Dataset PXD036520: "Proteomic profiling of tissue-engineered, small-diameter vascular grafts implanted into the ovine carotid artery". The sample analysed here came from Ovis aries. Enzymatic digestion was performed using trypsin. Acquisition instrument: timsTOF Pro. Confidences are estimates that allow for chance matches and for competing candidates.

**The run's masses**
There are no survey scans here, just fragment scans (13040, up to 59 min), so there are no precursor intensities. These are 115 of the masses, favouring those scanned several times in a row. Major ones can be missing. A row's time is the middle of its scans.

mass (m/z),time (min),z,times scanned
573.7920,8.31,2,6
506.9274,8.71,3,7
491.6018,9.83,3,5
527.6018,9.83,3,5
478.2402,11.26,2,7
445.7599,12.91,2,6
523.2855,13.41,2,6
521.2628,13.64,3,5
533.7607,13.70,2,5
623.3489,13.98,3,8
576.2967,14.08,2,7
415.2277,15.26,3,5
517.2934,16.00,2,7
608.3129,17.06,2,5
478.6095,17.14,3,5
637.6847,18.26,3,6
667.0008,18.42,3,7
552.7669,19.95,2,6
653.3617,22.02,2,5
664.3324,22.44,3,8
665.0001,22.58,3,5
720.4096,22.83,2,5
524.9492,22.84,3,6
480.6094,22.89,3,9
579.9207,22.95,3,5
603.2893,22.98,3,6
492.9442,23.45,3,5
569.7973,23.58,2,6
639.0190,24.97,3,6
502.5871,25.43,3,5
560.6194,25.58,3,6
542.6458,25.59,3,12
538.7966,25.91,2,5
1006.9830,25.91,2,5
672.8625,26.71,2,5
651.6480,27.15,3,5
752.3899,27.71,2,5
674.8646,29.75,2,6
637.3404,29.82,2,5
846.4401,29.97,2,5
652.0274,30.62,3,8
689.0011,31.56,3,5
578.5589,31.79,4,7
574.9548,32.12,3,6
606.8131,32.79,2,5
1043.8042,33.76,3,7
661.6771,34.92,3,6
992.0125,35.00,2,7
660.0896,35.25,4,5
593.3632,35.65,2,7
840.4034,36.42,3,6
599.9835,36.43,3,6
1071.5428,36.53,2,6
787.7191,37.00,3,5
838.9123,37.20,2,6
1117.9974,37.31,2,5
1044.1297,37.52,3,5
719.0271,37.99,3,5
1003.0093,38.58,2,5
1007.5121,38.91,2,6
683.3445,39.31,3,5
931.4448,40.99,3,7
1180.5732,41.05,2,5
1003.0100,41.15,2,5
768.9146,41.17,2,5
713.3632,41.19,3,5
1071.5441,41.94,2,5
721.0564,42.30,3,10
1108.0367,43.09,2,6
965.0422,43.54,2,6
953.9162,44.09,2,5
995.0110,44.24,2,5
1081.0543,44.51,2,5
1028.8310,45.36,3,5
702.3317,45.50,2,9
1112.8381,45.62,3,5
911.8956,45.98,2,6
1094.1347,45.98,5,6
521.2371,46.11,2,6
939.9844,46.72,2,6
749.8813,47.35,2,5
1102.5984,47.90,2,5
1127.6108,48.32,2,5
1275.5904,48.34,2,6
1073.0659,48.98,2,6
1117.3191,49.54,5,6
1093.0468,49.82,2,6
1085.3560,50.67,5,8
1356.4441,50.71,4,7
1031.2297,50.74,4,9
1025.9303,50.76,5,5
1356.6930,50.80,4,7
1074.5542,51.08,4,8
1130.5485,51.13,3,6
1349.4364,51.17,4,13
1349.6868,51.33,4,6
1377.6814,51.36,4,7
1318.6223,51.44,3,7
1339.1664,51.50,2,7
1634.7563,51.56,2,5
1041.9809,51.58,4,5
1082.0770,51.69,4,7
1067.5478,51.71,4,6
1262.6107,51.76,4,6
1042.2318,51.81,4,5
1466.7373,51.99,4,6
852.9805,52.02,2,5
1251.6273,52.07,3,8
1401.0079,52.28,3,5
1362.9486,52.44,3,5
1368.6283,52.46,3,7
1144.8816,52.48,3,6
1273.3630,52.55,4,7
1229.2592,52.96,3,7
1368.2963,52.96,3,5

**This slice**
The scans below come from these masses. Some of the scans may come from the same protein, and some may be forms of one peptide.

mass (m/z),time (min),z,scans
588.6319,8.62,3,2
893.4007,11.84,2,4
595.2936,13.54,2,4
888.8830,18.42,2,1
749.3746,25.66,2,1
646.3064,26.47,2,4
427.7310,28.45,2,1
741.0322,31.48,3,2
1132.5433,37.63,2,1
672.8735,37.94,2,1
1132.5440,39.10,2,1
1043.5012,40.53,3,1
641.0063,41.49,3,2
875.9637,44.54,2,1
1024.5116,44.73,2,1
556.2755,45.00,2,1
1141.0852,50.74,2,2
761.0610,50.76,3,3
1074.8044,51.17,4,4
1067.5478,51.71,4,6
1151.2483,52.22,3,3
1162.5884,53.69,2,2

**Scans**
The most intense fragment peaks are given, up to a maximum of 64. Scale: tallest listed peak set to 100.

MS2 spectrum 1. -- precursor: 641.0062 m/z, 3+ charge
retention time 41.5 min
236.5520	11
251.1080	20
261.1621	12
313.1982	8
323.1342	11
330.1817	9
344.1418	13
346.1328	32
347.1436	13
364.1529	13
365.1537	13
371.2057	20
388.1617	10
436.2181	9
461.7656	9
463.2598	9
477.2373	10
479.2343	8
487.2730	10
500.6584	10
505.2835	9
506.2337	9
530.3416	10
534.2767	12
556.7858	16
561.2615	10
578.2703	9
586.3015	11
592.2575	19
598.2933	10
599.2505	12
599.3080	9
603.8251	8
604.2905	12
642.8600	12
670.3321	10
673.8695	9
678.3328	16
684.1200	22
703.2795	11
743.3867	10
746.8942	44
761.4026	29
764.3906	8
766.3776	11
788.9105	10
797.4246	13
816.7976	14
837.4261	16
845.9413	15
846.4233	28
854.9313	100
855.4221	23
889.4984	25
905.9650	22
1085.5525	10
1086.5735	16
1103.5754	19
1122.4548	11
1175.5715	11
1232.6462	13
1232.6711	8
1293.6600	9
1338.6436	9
First choice: LVDTFLEDVKNLYHSK
Chance of being right: 99%
Assignments: 364.1529 is int. DTF, 371.2057 is y3, 477.2373 is int. DTFL, 534.2767 is y4, 743.3867 is y6-H2O, 746.8942 is y12++, 761.4026 is y6, 788.9105 is y13-NH3++, 797.4246 is y13++, 845.9413 is y14-H2O++, 846.4233 is y14-NH3++, 854.9313 is y14++, 889.4984 is y7, 1085.5525 is y9-H2O, 1086.5735 is y9-NH3, 1103.5754 is y9, 1232.6462 is y10

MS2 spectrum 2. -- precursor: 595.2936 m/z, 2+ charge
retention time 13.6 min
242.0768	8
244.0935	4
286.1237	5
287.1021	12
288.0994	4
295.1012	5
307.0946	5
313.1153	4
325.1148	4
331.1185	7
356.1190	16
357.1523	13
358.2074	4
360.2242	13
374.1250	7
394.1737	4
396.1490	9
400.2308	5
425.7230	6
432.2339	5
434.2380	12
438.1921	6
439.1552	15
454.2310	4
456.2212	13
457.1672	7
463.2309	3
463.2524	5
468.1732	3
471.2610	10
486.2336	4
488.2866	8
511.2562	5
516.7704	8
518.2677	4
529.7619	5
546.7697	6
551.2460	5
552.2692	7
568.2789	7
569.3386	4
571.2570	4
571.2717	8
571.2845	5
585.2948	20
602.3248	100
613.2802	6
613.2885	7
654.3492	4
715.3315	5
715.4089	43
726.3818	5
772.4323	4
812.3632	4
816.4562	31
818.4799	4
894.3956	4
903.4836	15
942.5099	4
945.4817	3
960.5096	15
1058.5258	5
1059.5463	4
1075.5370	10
First choice: (+43.01)-ADGSTINQNVK
Chance of being right: 90%
Assignments: 287.1021 is b3, 356.1190 is b4-H2O, 357.1523 is int. NQN, 358.2074 is y6++, 360.2242 is y3, 456.2212 is int. NQNV, 457.1672 is b5-H2O, 471.2610 is y4-NH3, 488.2866 is y4, 529.7619 is y10-NH3++, 585.2948 is y5-NH3, 602.3248 is y5, 715.4089 is y6, 816.4562 is y7, 903.4836 is y8, 960.5096 is y9, 1075.5370 is y10

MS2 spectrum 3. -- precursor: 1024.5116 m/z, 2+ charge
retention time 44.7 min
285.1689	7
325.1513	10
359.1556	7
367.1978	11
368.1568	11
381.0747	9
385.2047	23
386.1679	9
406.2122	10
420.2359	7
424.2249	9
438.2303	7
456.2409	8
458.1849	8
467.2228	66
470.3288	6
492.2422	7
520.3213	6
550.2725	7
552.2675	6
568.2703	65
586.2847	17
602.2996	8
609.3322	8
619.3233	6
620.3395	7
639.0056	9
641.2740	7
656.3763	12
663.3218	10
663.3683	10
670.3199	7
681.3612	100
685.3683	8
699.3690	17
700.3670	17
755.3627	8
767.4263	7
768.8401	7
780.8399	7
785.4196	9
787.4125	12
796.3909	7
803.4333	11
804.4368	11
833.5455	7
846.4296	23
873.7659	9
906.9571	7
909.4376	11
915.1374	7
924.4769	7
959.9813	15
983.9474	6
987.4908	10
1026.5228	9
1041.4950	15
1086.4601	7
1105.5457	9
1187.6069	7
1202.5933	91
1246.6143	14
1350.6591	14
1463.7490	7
First choice: (+43.01)-SAPSVTLFPPSTEELSTNK
Chance of being right: 40%
Other contenders: something else, probability 60%
Assignments: 368.1568 is b4-H2O, 386.1679 is b4, 467.2228 is b5-H2O, 568.2703 is b6-H2O, 586.2847 is b6, 681.3612 is b7-H2O, 699.3690 is b7, 846.4296 is b8, 1105.5457 is y10, 1202.5933 is y11

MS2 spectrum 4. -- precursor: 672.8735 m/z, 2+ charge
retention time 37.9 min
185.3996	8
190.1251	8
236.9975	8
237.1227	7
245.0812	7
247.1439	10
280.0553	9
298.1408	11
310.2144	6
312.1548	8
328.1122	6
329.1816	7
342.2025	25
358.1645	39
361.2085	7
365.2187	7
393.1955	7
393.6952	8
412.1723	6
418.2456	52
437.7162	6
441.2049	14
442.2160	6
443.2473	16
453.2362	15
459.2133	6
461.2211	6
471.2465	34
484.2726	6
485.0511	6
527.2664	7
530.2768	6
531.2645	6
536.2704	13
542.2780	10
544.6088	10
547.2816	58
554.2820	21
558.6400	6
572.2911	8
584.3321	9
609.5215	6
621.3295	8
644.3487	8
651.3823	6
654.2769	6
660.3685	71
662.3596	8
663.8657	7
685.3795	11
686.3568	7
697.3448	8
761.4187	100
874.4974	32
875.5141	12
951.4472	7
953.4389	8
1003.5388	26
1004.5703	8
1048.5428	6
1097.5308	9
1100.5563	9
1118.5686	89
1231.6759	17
First choice: LLDELTLEGVSR
Chance of being right: 99%
Assignments: 342.2025 is b3, 358.1645 is int. LDE, 418.2456 is y4, 453.2362 is b4-H2O, 459.2133 is int. DELT, 471.2465 is b4, 547.2816 is y5, 584.3321 is b5, 660.3685 is y6, 663.8657 is parent-H2O++, 685.3795 is b6, 761.4187 is y7, 874.4974 is y8, 1003.5388 is y9, 1100.5563 is y10-H2O, 1118.5686 is y10, 1231.6759 is y11

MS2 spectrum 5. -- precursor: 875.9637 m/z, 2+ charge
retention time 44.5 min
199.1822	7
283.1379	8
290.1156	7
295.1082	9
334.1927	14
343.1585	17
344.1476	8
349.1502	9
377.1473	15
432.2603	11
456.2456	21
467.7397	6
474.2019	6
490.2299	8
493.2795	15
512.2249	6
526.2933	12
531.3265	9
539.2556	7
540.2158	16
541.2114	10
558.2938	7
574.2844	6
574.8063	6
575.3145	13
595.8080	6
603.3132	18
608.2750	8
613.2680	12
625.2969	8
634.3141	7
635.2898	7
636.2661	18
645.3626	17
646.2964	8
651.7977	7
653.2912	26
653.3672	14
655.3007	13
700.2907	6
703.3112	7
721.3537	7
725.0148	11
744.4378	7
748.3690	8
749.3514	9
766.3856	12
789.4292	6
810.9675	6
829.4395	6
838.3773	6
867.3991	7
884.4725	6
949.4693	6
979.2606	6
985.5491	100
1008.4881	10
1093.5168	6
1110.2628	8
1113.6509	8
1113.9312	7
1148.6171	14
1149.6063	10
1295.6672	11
First choice: LINDFYPGSVNVVWK
Chance of being right: 99%
Assignments: 199.1822 is a2, 343.1585 is int. IND, 377.1473 is int. NDF, 432.2603 is y3, 456.2456 is b4, 490.2299 is int. INDF, 493.2795 is y9++, 531.3265 is y4, 574.8063 is y10++, 575.3145 is a5, 603.3132 is b5, 645.3626 is y5, 744.4378 is y6, 748.3690 is b6-H2O, 749.3514 is b6-NH3, 766.3856 is b6, 985.5491 is y9, 1148.6171 is y10, 1295.6672 is y11

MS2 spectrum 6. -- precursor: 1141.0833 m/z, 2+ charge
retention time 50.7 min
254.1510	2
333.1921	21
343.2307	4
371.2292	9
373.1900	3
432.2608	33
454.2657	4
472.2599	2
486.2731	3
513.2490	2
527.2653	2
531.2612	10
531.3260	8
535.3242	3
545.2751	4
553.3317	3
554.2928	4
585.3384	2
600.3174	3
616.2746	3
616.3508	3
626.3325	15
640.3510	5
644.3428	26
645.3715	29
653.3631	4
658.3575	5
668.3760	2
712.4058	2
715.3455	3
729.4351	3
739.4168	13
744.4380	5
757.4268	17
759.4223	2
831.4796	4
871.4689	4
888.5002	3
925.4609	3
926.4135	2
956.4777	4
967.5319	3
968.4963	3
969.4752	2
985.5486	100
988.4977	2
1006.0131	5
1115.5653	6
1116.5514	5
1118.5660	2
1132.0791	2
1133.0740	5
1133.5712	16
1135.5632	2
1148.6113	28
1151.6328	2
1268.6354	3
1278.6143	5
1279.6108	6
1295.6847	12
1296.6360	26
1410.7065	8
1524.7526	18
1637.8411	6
Compared with scan 5, the neutral mass is about 530.24 Da heavier. The peaks in common include that scan's y3, y4, y5, y6, y9, y10 and y11. Shifted by that mass: scan 5's b5 to 1133.5712 (b10 here), b6 to 1296.6360 (b11 here).
First choice: ATVVC(+57.02)LINDFYPGSVNVVWK
Chance of being right: 99%
Assignments: 254.1510 is b3-H2O, 333.1921 is y2, 371.2292 is b4, 373.1900 is int. VC(+57.02)L, 432.2608 is y3, 472.2599 is int. VVC(+57.02)L, 486.2731 is int. VC(+57.02)LI, 513.2490 is b5-H2O, 531.2612 is b5, 531.3260 is y4, 554.2928 is int. PGSVNV, 616.3508 is a6, 626.3325 is b6-H2O, 644.3428 is b6, 645.3715 is y5, 729.4351 is a7, 739.4168 is b7-H2O, 744.4380 is y6, 757.4268 is b7, 831.4796 is y7, 871.4689 is b8, 888.5002 is y8, 967.5319 is y9-H2O, 968.4963 is b9-H2O, 969.4752 is b9-NH3, 985.5486 is y9, 1115.5653 is b10-H2O, 1116.5514 is b10-NH3, 1132.0791 is parent-H2O++, 1133.5712 is b10, 1148.6113 is y10, 1268.6354 is a11, 1278.6143 is b11-H2O, 1279.6108 is b11-NH3, 1295.6847 is y11, 1296.6360 is b11, 1410.7065 is y12, 1524.7526 is y13, 1637.8411 is y14

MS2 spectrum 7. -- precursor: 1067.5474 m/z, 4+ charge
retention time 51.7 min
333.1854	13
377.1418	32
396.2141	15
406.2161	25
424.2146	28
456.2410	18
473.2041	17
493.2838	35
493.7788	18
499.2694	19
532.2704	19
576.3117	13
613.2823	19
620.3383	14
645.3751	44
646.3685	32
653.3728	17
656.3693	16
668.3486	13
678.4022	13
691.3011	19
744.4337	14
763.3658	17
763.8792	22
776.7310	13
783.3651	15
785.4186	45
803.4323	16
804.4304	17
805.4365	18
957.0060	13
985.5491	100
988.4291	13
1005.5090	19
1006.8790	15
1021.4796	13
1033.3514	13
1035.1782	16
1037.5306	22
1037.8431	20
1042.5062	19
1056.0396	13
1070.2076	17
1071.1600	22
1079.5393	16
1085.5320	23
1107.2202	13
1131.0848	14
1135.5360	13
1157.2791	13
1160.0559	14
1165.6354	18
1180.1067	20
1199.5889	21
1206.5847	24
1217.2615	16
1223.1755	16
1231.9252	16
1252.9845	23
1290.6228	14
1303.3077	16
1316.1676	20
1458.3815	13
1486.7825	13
Compared with scan 6, this peptide measures about 1986.01 Da heavier. Recurring here: scan 6's y5, y6 and y9.
First choice: SAPSVTLFPPSTEELSTNKATVVC(+57.02)LINDFYPGSVNVVWK
Chance of being right: 60%
Other contenders: something else, probability 40%
Assignments: 424.2146 is b5-H2O, 493.2838 is y9++, 499.2694 is int. NVVW, 645.3751 is y5, 656.3693 is b7, 744.4337 is y6, 785.4186 is b8-H2O, 803.4323 is b8, 985.5491 is y9, 1005.5090 is y17++

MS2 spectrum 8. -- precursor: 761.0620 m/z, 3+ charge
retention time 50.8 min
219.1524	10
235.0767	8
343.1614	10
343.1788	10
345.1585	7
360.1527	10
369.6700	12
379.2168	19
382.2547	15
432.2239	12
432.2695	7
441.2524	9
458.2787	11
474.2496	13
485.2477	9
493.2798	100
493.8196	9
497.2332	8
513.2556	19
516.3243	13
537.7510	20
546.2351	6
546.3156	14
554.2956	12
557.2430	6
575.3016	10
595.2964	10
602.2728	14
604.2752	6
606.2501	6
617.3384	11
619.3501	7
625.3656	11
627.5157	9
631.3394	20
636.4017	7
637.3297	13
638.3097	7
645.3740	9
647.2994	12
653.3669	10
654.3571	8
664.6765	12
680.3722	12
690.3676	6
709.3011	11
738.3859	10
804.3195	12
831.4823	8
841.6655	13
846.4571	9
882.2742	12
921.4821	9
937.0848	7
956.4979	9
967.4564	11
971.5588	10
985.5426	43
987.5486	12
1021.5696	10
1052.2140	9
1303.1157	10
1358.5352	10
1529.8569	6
The same neutral mass as scan 6, in a different charge state and at about the same time. Shared peaks include scan 6's y5, y7 and y9.
First choice: ATVVC(+57.02)LINDFYPGSVNVVWK
Chance of being right: 60%
Other contenders: something else, probability 40%
Assignments: 343.1614 is int. IND, 493.2798 is y9++, 513.2556 is b5-H2O, 554.2956 is int. PGSVNV, 645.3740 is y5, 831.4823 is y7, 985.5426 is y9

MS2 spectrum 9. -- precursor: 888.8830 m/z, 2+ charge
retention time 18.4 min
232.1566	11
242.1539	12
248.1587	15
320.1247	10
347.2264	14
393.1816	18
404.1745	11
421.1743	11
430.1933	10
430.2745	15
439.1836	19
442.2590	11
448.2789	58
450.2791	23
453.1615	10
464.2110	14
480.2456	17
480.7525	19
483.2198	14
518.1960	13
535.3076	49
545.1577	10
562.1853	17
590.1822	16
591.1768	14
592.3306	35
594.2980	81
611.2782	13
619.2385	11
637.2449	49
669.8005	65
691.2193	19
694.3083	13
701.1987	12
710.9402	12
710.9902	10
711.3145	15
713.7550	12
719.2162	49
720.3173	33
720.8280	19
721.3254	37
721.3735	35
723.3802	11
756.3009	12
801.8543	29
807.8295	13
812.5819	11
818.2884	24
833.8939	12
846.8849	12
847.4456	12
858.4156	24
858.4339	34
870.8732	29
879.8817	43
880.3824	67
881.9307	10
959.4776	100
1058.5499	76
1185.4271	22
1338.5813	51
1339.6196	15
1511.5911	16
First choice: SSYTC(+47.98)EVTHEGSTVTK
Chance of being right: 90%
Assignments: 248.1587 is y2, 320.1247 is b3-H2O, 347.2264 is y3, 421.1743 is b4-H2O, 430.2745 is y4-H2O, 439.1836 is b4, 448.2789 is y4, 480.2456 is y9++, 535.3076 is y5, 545.1577 is int. YTC(+47.98)E, 562.1853 is a5, 590.1822 is b5, 592.3306 is y6, 594.2980 is y11++, 669.8005 is y12++, 701.1987 is b6-H2O, 711.3145 is y13-H2O++, 719.2162 is b6, 720.3173 is y13++, 721.3735 is y7, 756.3009 is b14-H2O++, 801.8543 is y14++, 818.2884 is b7, 858.4339 is y8, 879.8817 is parent-H2O++, 880.3824 is parent-NH3++, 959.4776 is y9, 1058.5499 is y10, 1185.4271 is b10, 1338.5813 is y12, 1511.5911 is b14-H2O

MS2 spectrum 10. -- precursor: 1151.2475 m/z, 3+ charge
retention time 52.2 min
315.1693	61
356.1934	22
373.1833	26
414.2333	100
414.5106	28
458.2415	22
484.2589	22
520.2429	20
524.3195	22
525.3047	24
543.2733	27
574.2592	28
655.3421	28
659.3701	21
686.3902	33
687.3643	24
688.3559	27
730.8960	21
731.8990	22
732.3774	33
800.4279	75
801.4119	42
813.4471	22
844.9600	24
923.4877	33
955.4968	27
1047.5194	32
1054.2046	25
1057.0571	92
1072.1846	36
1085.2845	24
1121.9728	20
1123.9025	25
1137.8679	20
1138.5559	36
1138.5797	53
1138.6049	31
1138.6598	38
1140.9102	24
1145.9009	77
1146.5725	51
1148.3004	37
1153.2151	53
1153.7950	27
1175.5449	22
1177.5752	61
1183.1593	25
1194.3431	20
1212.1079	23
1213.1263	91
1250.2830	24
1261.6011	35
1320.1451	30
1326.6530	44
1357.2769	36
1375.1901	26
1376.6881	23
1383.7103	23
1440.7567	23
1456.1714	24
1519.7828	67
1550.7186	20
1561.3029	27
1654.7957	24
First choice: (+43.01)-ATVVC(+57.02)LINDFYPGSVNVVWKADGSTINQNVK
Chance of being right: 40%
Other contenders: something else, probability 60%
Assignments: 315.1693 is b3, 356.1934 is int. INQ, 414.2333 is b4, 574.2592 is b5, 800.4279 is b7, 1057.0571 is y20++, 1138.5797 is y21++, 1146.5725 is y11, 1212.1079 is y22++, 1326.6530 is y24++, 1519.7828 is y27++

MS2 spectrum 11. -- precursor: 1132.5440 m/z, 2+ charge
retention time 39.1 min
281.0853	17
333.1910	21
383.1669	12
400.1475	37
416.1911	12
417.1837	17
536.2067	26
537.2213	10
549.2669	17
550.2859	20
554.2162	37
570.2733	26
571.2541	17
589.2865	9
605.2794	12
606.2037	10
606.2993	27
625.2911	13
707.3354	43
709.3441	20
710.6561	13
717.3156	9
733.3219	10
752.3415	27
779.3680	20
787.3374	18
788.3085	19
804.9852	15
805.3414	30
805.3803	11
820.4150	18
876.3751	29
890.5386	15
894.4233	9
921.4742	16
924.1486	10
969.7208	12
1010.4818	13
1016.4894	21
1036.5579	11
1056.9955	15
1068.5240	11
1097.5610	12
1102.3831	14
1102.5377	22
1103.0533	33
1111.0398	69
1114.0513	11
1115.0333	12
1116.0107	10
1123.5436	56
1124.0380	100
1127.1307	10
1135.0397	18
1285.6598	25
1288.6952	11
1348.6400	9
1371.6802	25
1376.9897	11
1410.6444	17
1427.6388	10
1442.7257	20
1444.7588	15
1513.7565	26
First choice: QSNSK(+43.01)YAASSYLTLTGSEWK
Chance of being right: 40%
Other contenders: something else, probability 60%
Assignments: 333.1910 is y2, 400.1475 is b4-NH3, 549.2669 is y4, 570.2733 is b5-H2O, 571.2541 is b5-NH3, 606.2993 is y5, 707.3354 is y6, 733.3219 is b6-H2O, 779.3680 is b14++, 805.3414 is b7-NH3, 820.4150 is y7, 876.3751 is b8-NH3, 921.4742 is y8, 1016.4894 is y18-NH3++, 1068.5240 is y19++, 1123.5436 is parent-H2O++, 1124.0380 is parent-NH3++, 1371.6802 is y12, 1427.6388 is b13-NH3, 1442.7257 is y13, 1513.7565 is y14

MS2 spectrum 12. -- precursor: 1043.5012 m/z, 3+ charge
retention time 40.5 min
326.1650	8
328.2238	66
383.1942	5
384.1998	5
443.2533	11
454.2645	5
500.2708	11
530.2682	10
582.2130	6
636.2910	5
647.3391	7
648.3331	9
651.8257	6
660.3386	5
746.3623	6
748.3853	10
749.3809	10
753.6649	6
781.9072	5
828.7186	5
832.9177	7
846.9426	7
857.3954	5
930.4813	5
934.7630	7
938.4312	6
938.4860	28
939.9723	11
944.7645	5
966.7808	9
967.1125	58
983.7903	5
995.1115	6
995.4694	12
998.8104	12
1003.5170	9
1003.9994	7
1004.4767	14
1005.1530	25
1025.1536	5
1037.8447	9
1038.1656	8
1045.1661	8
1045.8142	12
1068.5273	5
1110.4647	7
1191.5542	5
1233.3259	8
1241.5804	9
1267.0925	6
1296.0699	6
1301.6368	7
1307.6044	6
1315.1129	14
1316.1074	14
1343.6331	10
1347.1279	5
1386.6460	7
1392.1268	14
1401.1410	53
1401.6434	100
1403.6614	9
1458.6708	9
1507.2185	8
First choice: IVTSTYKGGEGAHYNLAIEESC(+57.02)TFGDPIV
Chance of being right: 90%
Assignments: 328.2238 is y3, 383.1942 is int. GDPI, 443.2533 is y4, 500.2708 is y5, 647.3391 is y6, 748.3853 is y7, 938.4860 is b18++, 1241.5804 is b23++, 1301.6368 is b13, 1315.1129 is b24++, 1343.6331 is b25++, 1392.1268 is b26-H2O++, 1401.1410 is b26++, 1401.6434 is b26++ M+1, 1458.6708 is y27++

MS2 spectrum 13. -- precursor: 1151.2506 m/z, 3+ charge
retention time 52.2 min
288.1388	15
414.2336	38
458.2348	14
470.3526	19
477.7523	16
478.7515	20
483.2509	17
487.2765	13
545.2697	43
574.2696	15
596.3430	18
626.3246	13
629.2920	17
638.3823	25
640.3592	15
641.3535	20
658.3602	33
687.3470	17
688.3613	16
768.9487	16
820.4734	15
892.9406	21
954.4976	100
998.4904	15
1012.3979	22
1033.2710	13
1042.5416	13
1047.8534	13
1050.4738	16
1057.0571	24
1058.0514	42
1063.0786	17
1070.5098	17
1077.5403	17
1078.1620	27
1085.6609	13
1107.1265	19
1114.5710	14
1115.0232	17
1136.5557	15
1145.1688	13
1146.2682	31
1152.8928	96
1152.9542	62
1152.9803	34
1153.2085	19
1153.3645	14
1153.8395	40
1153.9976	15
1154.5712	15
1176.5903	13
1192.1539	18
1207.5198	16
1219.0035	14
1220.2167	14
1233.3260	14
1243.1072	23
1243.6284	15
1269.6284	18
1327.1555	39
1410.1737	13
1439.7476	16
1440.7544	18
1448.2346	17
First choice: none found

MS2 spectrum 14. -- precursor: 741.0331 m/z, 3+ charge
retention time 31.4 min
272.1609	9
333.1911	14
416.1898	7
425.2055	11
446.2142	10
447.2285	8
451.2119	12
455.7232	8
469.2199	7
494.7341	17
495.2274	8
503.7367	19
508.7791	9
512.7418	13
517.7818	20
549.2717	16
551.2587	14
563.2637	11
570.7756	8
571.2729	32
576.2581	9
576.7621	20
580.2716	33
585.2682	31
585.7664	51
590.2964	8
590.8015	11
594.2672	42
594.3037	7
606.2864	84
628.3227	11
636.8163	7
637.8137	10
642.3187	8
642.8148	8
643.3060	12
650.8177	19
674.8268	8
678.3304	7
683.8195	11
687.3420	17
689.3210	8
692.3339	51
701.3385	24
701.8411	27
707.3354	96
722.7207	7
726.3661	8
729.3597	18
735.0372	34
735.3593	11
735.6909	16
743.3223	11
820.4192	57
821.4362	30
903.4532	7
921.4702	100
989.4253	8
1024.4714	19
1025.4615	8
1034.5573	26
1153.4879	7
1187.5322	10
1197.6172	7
First choice: QSNSKYAASSYLTLTGSEWK
Chance of being right: 90%
Assignments: 272.1609 is int. LTG, 333.1911 is y2, 469.2199 is b9++, 503.7367 is b10-H2O++, 508.7791 is y9-H2O++, 512.7418 is b10++, 517.7818 is y9++, 549.2717 is y4, 585.2682 is b11-H2O++, 585.7664 is b11-NH3++, 590.2964 is y10-H2O++, 590.8015 is y10-NH3++, 594.2672 is b11++, 606.2864 is y5, 642.8148 is y11++, 650.8177 is b12++, 689.3210 is y6-H2O, 692.3339 is b13-H2O++, 701.3385 is b13++, 701.8411 is b13++ M+1, 707.3354 is y6, 735.0372 is parent-H2O+++, 735.3593 is parent-NH3+++, 735.6909 is parent-NH3+++ M+1, 820.4192 is y7, 903.4532 is y8-H2O, 921.4702 is y8, 1024.4714 is b10, 1034.5573 is y9, 1187.5322 is b11, 1197.6172 is y10

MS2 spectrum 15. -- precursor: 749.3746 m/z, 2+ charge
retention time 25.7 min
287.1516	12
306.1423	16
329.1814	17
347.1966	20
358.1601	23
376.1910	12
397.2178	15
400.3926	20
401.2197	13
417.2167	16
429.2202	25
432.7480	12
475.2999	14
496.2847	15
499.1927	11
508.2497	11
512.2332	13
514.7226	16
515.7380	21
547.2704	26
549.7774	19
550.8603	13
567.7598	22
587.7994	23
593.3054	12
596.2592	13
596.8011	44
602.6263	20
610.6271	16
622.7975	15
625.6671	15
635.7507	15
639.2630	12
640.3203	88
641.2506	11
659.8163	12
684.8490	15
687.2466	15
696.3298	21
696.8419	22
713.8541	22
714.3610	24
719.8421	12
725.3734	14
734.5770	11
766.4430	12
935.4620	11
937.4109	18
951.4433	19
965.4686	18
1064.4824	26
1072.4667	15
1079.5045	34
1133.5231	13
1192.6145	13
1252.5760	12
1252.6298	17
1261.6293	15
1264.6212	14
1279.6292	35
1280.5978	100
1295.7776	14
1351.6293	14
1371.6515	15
First choice: AFSINFRDAEEAK
Chance of being right: 99%
Assignments: 306.1423 is b3, 329.1814 is y3-H2O, 347.1966 is y3, 401.2197 is b4-H2O, 547.2704 is y5, 567.7598 is b10-NH3++, 587.7994 is y10-H2O++, 596.8011 is y10++, 640.3203 is y11++, 713.8541 is y12++, 714.3610 is y12++ M+1, 965.4686 is y8, 1079.5045 is y9, 1133.5231 is b10-H2O, 1192.6145 is y10, 1261.6293 is y11-H2O, 1279.6292 is y11, 1280.5978 is b11, 1351.6293 is b12

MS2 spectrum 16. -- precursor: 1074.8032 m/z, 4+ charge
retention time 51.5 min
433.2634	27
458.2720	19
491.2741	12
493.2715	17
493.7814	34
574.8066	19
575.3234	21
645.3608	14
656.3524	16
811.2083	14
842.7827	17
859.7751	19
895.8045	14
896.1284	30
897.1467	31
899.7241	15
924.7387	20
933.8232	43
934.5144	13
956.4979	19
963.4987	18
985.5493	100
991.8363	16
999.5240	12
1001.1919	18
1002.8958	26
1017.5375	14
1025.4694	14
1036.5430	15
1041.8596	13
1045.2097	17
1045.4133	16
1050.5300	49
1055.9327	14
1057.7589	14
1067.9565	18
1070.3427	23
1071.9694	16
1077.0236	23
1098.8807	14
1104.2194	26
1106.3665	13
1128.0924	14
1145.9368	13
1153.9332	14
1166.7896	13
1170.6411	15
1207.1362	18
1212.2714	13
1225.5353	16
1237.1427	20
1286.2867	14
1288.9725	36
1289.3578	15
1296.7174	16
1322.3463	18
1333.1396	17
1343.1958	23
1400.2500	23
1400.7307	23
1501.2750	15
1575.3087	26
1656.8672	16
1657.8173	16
First choice: no confident match

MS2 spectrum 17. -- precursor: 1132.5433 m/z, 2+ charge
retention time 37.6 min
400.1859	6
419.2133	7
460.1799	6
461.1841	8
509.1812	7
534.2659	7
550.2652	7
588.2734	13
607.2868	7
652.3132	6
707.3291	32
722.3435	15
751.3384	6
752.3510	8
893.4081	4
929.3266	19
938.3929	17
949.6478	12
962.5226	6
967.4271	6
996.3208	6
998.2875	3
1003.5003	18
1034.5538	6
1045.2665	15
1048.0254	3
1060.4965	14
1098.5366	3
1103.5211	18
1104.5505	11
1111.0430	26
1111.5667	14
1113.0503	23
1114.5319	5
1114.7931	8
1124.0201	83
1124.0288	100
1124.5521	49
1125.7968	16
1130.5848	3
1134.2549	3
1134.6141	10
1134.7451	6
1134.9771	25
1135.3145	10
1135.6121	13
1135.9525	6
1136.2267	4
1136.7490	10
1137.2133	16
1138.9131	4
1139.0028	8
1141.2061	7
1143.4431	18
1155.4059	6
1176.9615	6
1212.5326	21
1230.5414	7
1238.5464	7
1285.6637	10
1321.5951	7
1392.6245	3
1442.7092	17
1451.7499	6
First choice: (+43.01)-QSNSKYAASSYLTLTGSEWK
Chance of being right: 40%
Other contenders: something else, probability 60%
Assignments: 460.1799 is b4, 588.2734 is b5, 751.3384 is b6, 893.4081 is b8, 1003.5003 is y18++, 1034.5538 is y9, 1124.0288 is parent-NH3++, 1212.5326 is b11-H2O, 1230.5414 is b11, 1442.7092 is y13

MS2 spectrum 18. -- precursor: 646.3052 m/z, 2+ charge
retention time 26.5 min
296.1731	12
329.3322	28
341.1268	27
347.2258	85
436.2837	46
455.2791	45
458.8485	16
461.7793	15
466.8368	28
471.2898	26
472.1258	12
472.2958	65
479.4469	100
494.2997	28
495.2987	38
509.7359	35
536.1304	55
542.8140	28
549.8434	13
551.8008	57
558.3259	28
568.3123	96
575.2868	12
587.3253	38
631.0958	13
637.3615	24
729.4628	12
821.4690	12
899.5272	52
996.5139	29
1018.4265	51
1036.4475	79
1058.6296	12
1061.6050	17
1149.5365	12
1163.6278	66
First choice: unknown

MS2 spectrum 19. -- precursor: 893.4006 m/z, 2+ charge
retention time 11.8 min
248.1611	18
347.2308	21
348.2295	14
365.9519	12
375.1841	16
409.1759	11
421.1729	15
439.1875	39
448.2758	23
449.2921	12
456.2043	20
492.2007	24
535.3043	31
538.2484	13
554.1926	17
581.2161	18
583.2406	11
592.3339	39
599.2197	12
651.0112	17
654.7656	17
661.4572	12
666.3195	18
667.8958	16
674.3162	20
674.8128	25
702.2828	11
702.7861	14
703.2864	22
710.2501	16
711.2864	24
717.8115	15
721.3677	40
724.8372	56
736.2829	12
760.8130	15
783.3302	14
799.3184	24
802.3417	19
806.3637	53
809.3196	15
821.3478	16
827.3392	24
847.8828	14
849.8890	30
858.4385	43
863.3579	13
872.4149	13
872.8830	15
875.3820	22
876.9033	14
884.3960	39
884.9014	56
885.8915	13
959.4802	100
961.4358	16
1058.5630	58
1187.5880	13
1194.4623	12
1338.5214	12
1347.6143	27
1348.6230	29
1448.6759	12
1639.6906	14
Relative to scan 9, this peptide measures about 9.04 Da heavier. Recurring here: scan 9's y3, y4, y5, y6, y7, y8, y9 and y10. Moved by the same mass, divided by the ion's charge: scan 9's b5 to 599.2197, b7 to 827.3392, b10 to 1194.4623, y12 to 1347.6143, y12++ to 674.3162.
First choice: SSYTC(+57.02)EVTHEGSTVTK
Chance of being right: 99%
Assignments: 248.1611 is y2, 347.2308 is y3, 421.1729 is b4-H2O, 439.1875 is b4, 448.2758 is y4, 535.3043 is y5, 554.1926 is int. YTC(+57.02)E, 592.3339 is y6, 599.2197 is b5, 674.3162 is y12++, 674.8128 is y12++ M+1, 710.2501 is b6-H2O, 711.2864 is b13-H2O++, 721.3677 is y7, 724.8372 is y13++, 760.8130 is b14-H2O++, 806.3637 is y14++, 809.3196 is b7-H2O, 827.3392 is b7, 849.8890 is y15++, 858.4385 is y8, 884.3960 is parent-H2O++, 884.9014 is parent-NH3++, 959.4802 is y9, 1058.5630 is y10, 1187.5880 is y11, 1194.4623 is b10, 1338.5214 is b12, 1347.6143 is y12, 1348.6230 is y12 M+1, 1448.6759 is y13, 1639.6906 is b15

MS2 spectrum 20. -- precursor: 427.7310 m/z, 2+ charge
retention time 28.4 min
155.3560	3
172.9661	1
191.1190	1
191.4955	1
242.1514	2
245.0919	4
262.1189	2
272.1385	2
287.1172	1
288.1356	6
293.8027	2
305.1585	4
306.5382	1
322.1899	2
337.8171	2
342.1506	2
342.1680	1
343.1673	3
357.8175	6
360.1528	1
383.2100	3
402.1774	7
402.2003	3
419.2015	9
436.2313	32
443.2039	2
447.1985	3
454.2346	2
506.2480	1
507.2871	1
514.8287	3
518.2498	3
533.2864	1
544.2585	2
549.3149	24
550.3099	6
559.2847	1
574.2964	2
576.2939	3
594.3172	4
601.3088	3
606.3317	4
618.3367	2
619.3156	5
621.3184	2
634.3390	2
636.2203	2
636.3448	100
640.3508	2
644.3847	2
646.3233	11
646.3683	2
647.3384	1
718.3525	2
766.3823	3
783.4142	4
Against scan 15, the neutral mass is about 643.29 Da lighter. Moved by the same mass: that scan's y8 to 322.1899 (y2 here), y10 to 549.3149 (y4 here), y11 to 636.3448 (y5 here).
First choice: AFSINFR
Chance of being right: 99%
Assignments: 191.1190 is a2, 262.1189 is int. NF, 288.1356 is b3-H2O, 305.1585 is y2-NH3, 322.1899 is y2, 383.2100 is y6-H2O++, 419.2015 is y3-NH3, 436.2313 is y3, 549.3149 is y4, 618.3367 is y5-H2O, 619.3156 is y5-NH3, 636.3448 is y5, 766.3823 is y6-NH3, 783.4142 is y6

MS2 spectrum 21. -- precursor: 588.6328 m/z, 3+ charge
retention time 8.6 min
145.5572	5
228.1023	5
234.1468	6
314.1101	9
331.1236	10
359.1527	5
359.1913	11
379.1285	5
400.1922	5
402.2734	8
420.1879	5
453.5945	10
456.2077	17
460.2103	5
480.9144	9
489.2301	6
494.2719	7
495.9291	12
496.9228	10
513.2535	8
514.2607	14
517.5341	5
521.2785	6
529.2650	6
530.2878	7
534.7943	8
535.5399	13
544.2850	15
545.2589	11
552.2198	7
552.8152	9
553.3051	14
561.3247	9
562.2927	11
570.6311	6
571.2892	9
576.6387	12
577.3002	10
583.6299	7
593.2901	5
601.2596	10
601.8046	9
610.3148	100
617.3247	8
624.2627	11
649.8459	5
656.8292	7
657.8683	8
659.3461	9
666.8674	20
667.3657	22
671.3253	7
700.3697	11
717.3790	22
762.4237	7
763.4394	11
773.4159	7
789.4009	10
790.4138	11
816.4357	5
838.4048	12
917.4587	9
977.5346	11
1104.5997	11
First choice: ADGSTINQN(+0.98)VKTTQASK
Chance of being right: 80%
Other contenders: ADGSTIN(+0.98)QNVKTTQASK, probability 15%
The doubt is over which residue is modified.
Assignments, assuming the first: 234.1468 is y2, 331.1236 is b4, 544.2850 is y10-H2O++, 545.2589 is b6, 553.3051 is y10++, 601.8046 is y11-NH3++, 610.3148 is y11++, 617.3247 is y6-H2O, 657.8683 is y12-H2O++, 666.8674 is y12++, 667.3657 is y12++ M+1, 717.3790 is y13++, 763.4394 is y7, 789.4009 is y15++, 838.4048 is y16-NH3++, 977.5346 is y9

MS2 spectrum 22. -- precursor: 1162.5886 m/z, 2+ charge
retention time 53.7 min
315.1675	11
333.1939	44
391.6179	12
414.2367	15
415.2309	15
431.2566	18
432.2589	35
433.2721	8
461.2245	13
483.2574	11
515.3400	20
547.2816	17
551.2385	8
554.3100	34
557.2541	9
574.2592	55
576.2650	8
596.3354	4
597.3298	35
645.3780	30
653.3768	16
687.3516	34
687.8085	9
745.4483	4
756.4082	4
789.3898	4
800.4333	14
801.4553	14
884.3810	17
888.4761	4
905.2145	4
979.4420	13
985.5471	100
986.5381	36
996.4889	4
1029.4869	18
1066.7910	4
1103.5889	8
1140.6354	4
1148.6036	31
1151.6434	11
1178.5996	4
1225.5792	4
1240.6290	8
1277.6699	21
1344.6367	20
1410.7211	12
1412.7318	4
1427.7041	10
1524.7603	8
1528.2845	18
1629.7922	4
Compared with scan 6, the neutral mass is about 43.01 Da heavier. The peaks in common include that scan's y2, y3, y5, y9, y10, y12 and y13. Moved by the same mass: scan 6's b4 to 414.2367, b5 to 574.2592, b6 to 687.3516, b7 to 800.4333.
First choice: (+43.01)-ATVVC(+57.02)LINDFYPGSVNVVWK
Chance of being right: 90%
Assignments: 315.1675 is b3, 333.1939 is y2, 414.2367 is b4, 415.2309 is y3-NH3, 432.2589 is y3, 574.2592 is b5, 645.3780 is y5, 687.3516 is b6, 800.4333 is b7, 888.4761 is y8, 985.5471 is y9, 996.4889 is y17-H2O++, 1029.4869 is b9, 1148.6036 is y10, 1277.6699 is y11-H2O, 1410.7211 is y12, 1524.7603 is y13

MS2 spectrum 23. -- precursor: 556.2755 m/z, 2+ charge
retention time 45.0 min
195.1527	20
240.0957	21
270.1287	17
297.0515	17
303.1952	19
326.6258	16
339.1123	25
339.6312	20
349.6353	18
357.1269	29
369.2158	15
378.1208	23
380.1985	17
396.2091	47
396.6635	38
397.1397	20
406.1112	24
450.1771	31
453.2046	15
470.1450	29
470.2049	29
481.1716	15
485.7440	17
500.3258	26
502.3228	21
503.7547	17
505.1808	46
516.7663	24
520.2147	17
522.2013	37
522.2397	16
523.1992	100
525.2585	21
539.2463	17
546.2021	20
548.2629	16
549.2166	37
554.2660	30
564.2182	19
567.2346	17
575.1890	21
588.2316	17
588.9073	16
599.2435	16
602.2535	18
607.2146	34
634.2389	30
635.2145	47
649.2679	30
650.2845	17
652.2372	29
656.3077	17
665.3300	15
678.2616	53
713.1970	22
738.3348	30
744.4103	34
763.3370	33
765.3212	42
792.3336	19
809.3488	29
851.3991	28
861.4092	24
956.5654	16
First choice: none found

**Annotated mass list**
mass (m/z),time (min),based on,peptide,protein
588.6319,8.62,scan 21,ADGSTINQN(+0.98)VKTTQASK (site uncertain),Ig-like domain-containing protein (A0A836CU14)
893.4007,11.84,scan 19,SSYTC(+57.02)EVTHEGSTVTK,Ig-like domain-containing protein (A0A836CU14)
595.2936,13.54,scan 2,(+43.01)-ADGSTINQNVK,Ig-like domain-containing protein (A0A836CU14)
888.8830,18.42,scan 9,SSYTC(+47.98)EVTHEGSTVTK,Ig-like domain-containing protein (A0A836CU14)
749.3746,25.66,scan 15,AFSINFRDAEEAK,Alpha-1-antiproteinase (P12725)
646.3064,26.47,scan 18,unlabelled,-
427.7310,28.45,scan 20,AFSINFR,Alpha-1-antiproteinase (P12725)
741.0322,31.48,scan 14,QSNSKYAASSYLTLTGSEWK,Ig-like domain-containing protein (A0A836CU14)
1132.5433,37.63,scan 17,(+43.01)-QSNSKYAASSYLTLTGSEWK (only a guess),"Ig-like domain-containing protein (A0A836CU14), if the peptide is right"
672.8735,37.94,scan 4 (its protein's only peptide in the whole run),LLDELTLEGVSR,NAD-dependent protein deacetylase sirtuin-2 (A0A836CZ80) (rests on one peptide)
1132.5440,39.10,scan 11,QSNSK(+43.01)YAASSYLTLTGSEWK (only a guess),"Ig-like domain-containing protein (A0A836CU14), if the peptide is right"
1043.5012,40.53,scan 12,IVTSTYKGGEGAHYNLAIEESC(+57.02)TFGDPIV,CTSZ
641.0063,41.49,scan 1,LVDTFLEDVKNLYHSK,a variant or close relative of Alpha-1-antiproteinase (P12725)
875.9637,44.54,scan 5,LINDFYPGSVNVVWK,a variant or close relative of Ig-like domain-containing protein (A0A836CU14)
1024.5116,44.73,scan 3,(+43.01)-SAPSVTLFPPSTEELSTNK (only a guess),"a variant or close relative of Ig-like domain-containing protein (A0A836CU14), if the peptide is right"
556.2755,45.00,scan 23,unlabelled,-
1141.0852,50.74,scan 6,ATVVC(+57.02)LINDFYPGSVNVVWK,a variant or close relative of Ig-like domain-containing protein (A0A836CU14)
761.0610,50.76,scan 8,ATVVC(+57.02)LINDFYPGSVNVVWK (uncertain),"a variant or close relative of Ig-like domain-containing protein (A0A836CU14), if the peptide is right"
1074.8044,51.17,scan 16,unlabelled,-
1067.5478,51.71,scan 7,SAPSVTLFPPSTEELSTNKATVVC(+57.02)LINDFYPGSVNVVWK (uncertain),"a variant or close relative of Ig-like domain-containing protein (A0A836CU14), if the peptide is right"
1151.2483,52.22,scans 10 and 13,(+43.01)-ATVVC(+57.02)LINDFYPGSVNVVWKADGSTINQNVK (only a guess),"a variant or close relative of Ig-like domain-containing protein (A0A836CU14), if the peptide is right"
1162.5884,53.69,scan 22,(+43.01)-ATVVC(+57.02)LINDFYPGSVNVVWK,a variant or close relative of Ig-like domain-containing protein (A0A836CU14)

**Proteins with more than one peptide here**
- Scans 1, 15 and 20: 3 peptides of Alpha-1-antiproteinase (P12725) or of its close relatives.
- Scans 2, 5, 6, 9, 14, 19, 21 and 22: 6 peptides of Ig-like domain-containing protein (JEQ12_007521, A0A836CU14) or of its close relatives. Scans 3, 7, 8, 10, 11 and 17 may belong here too.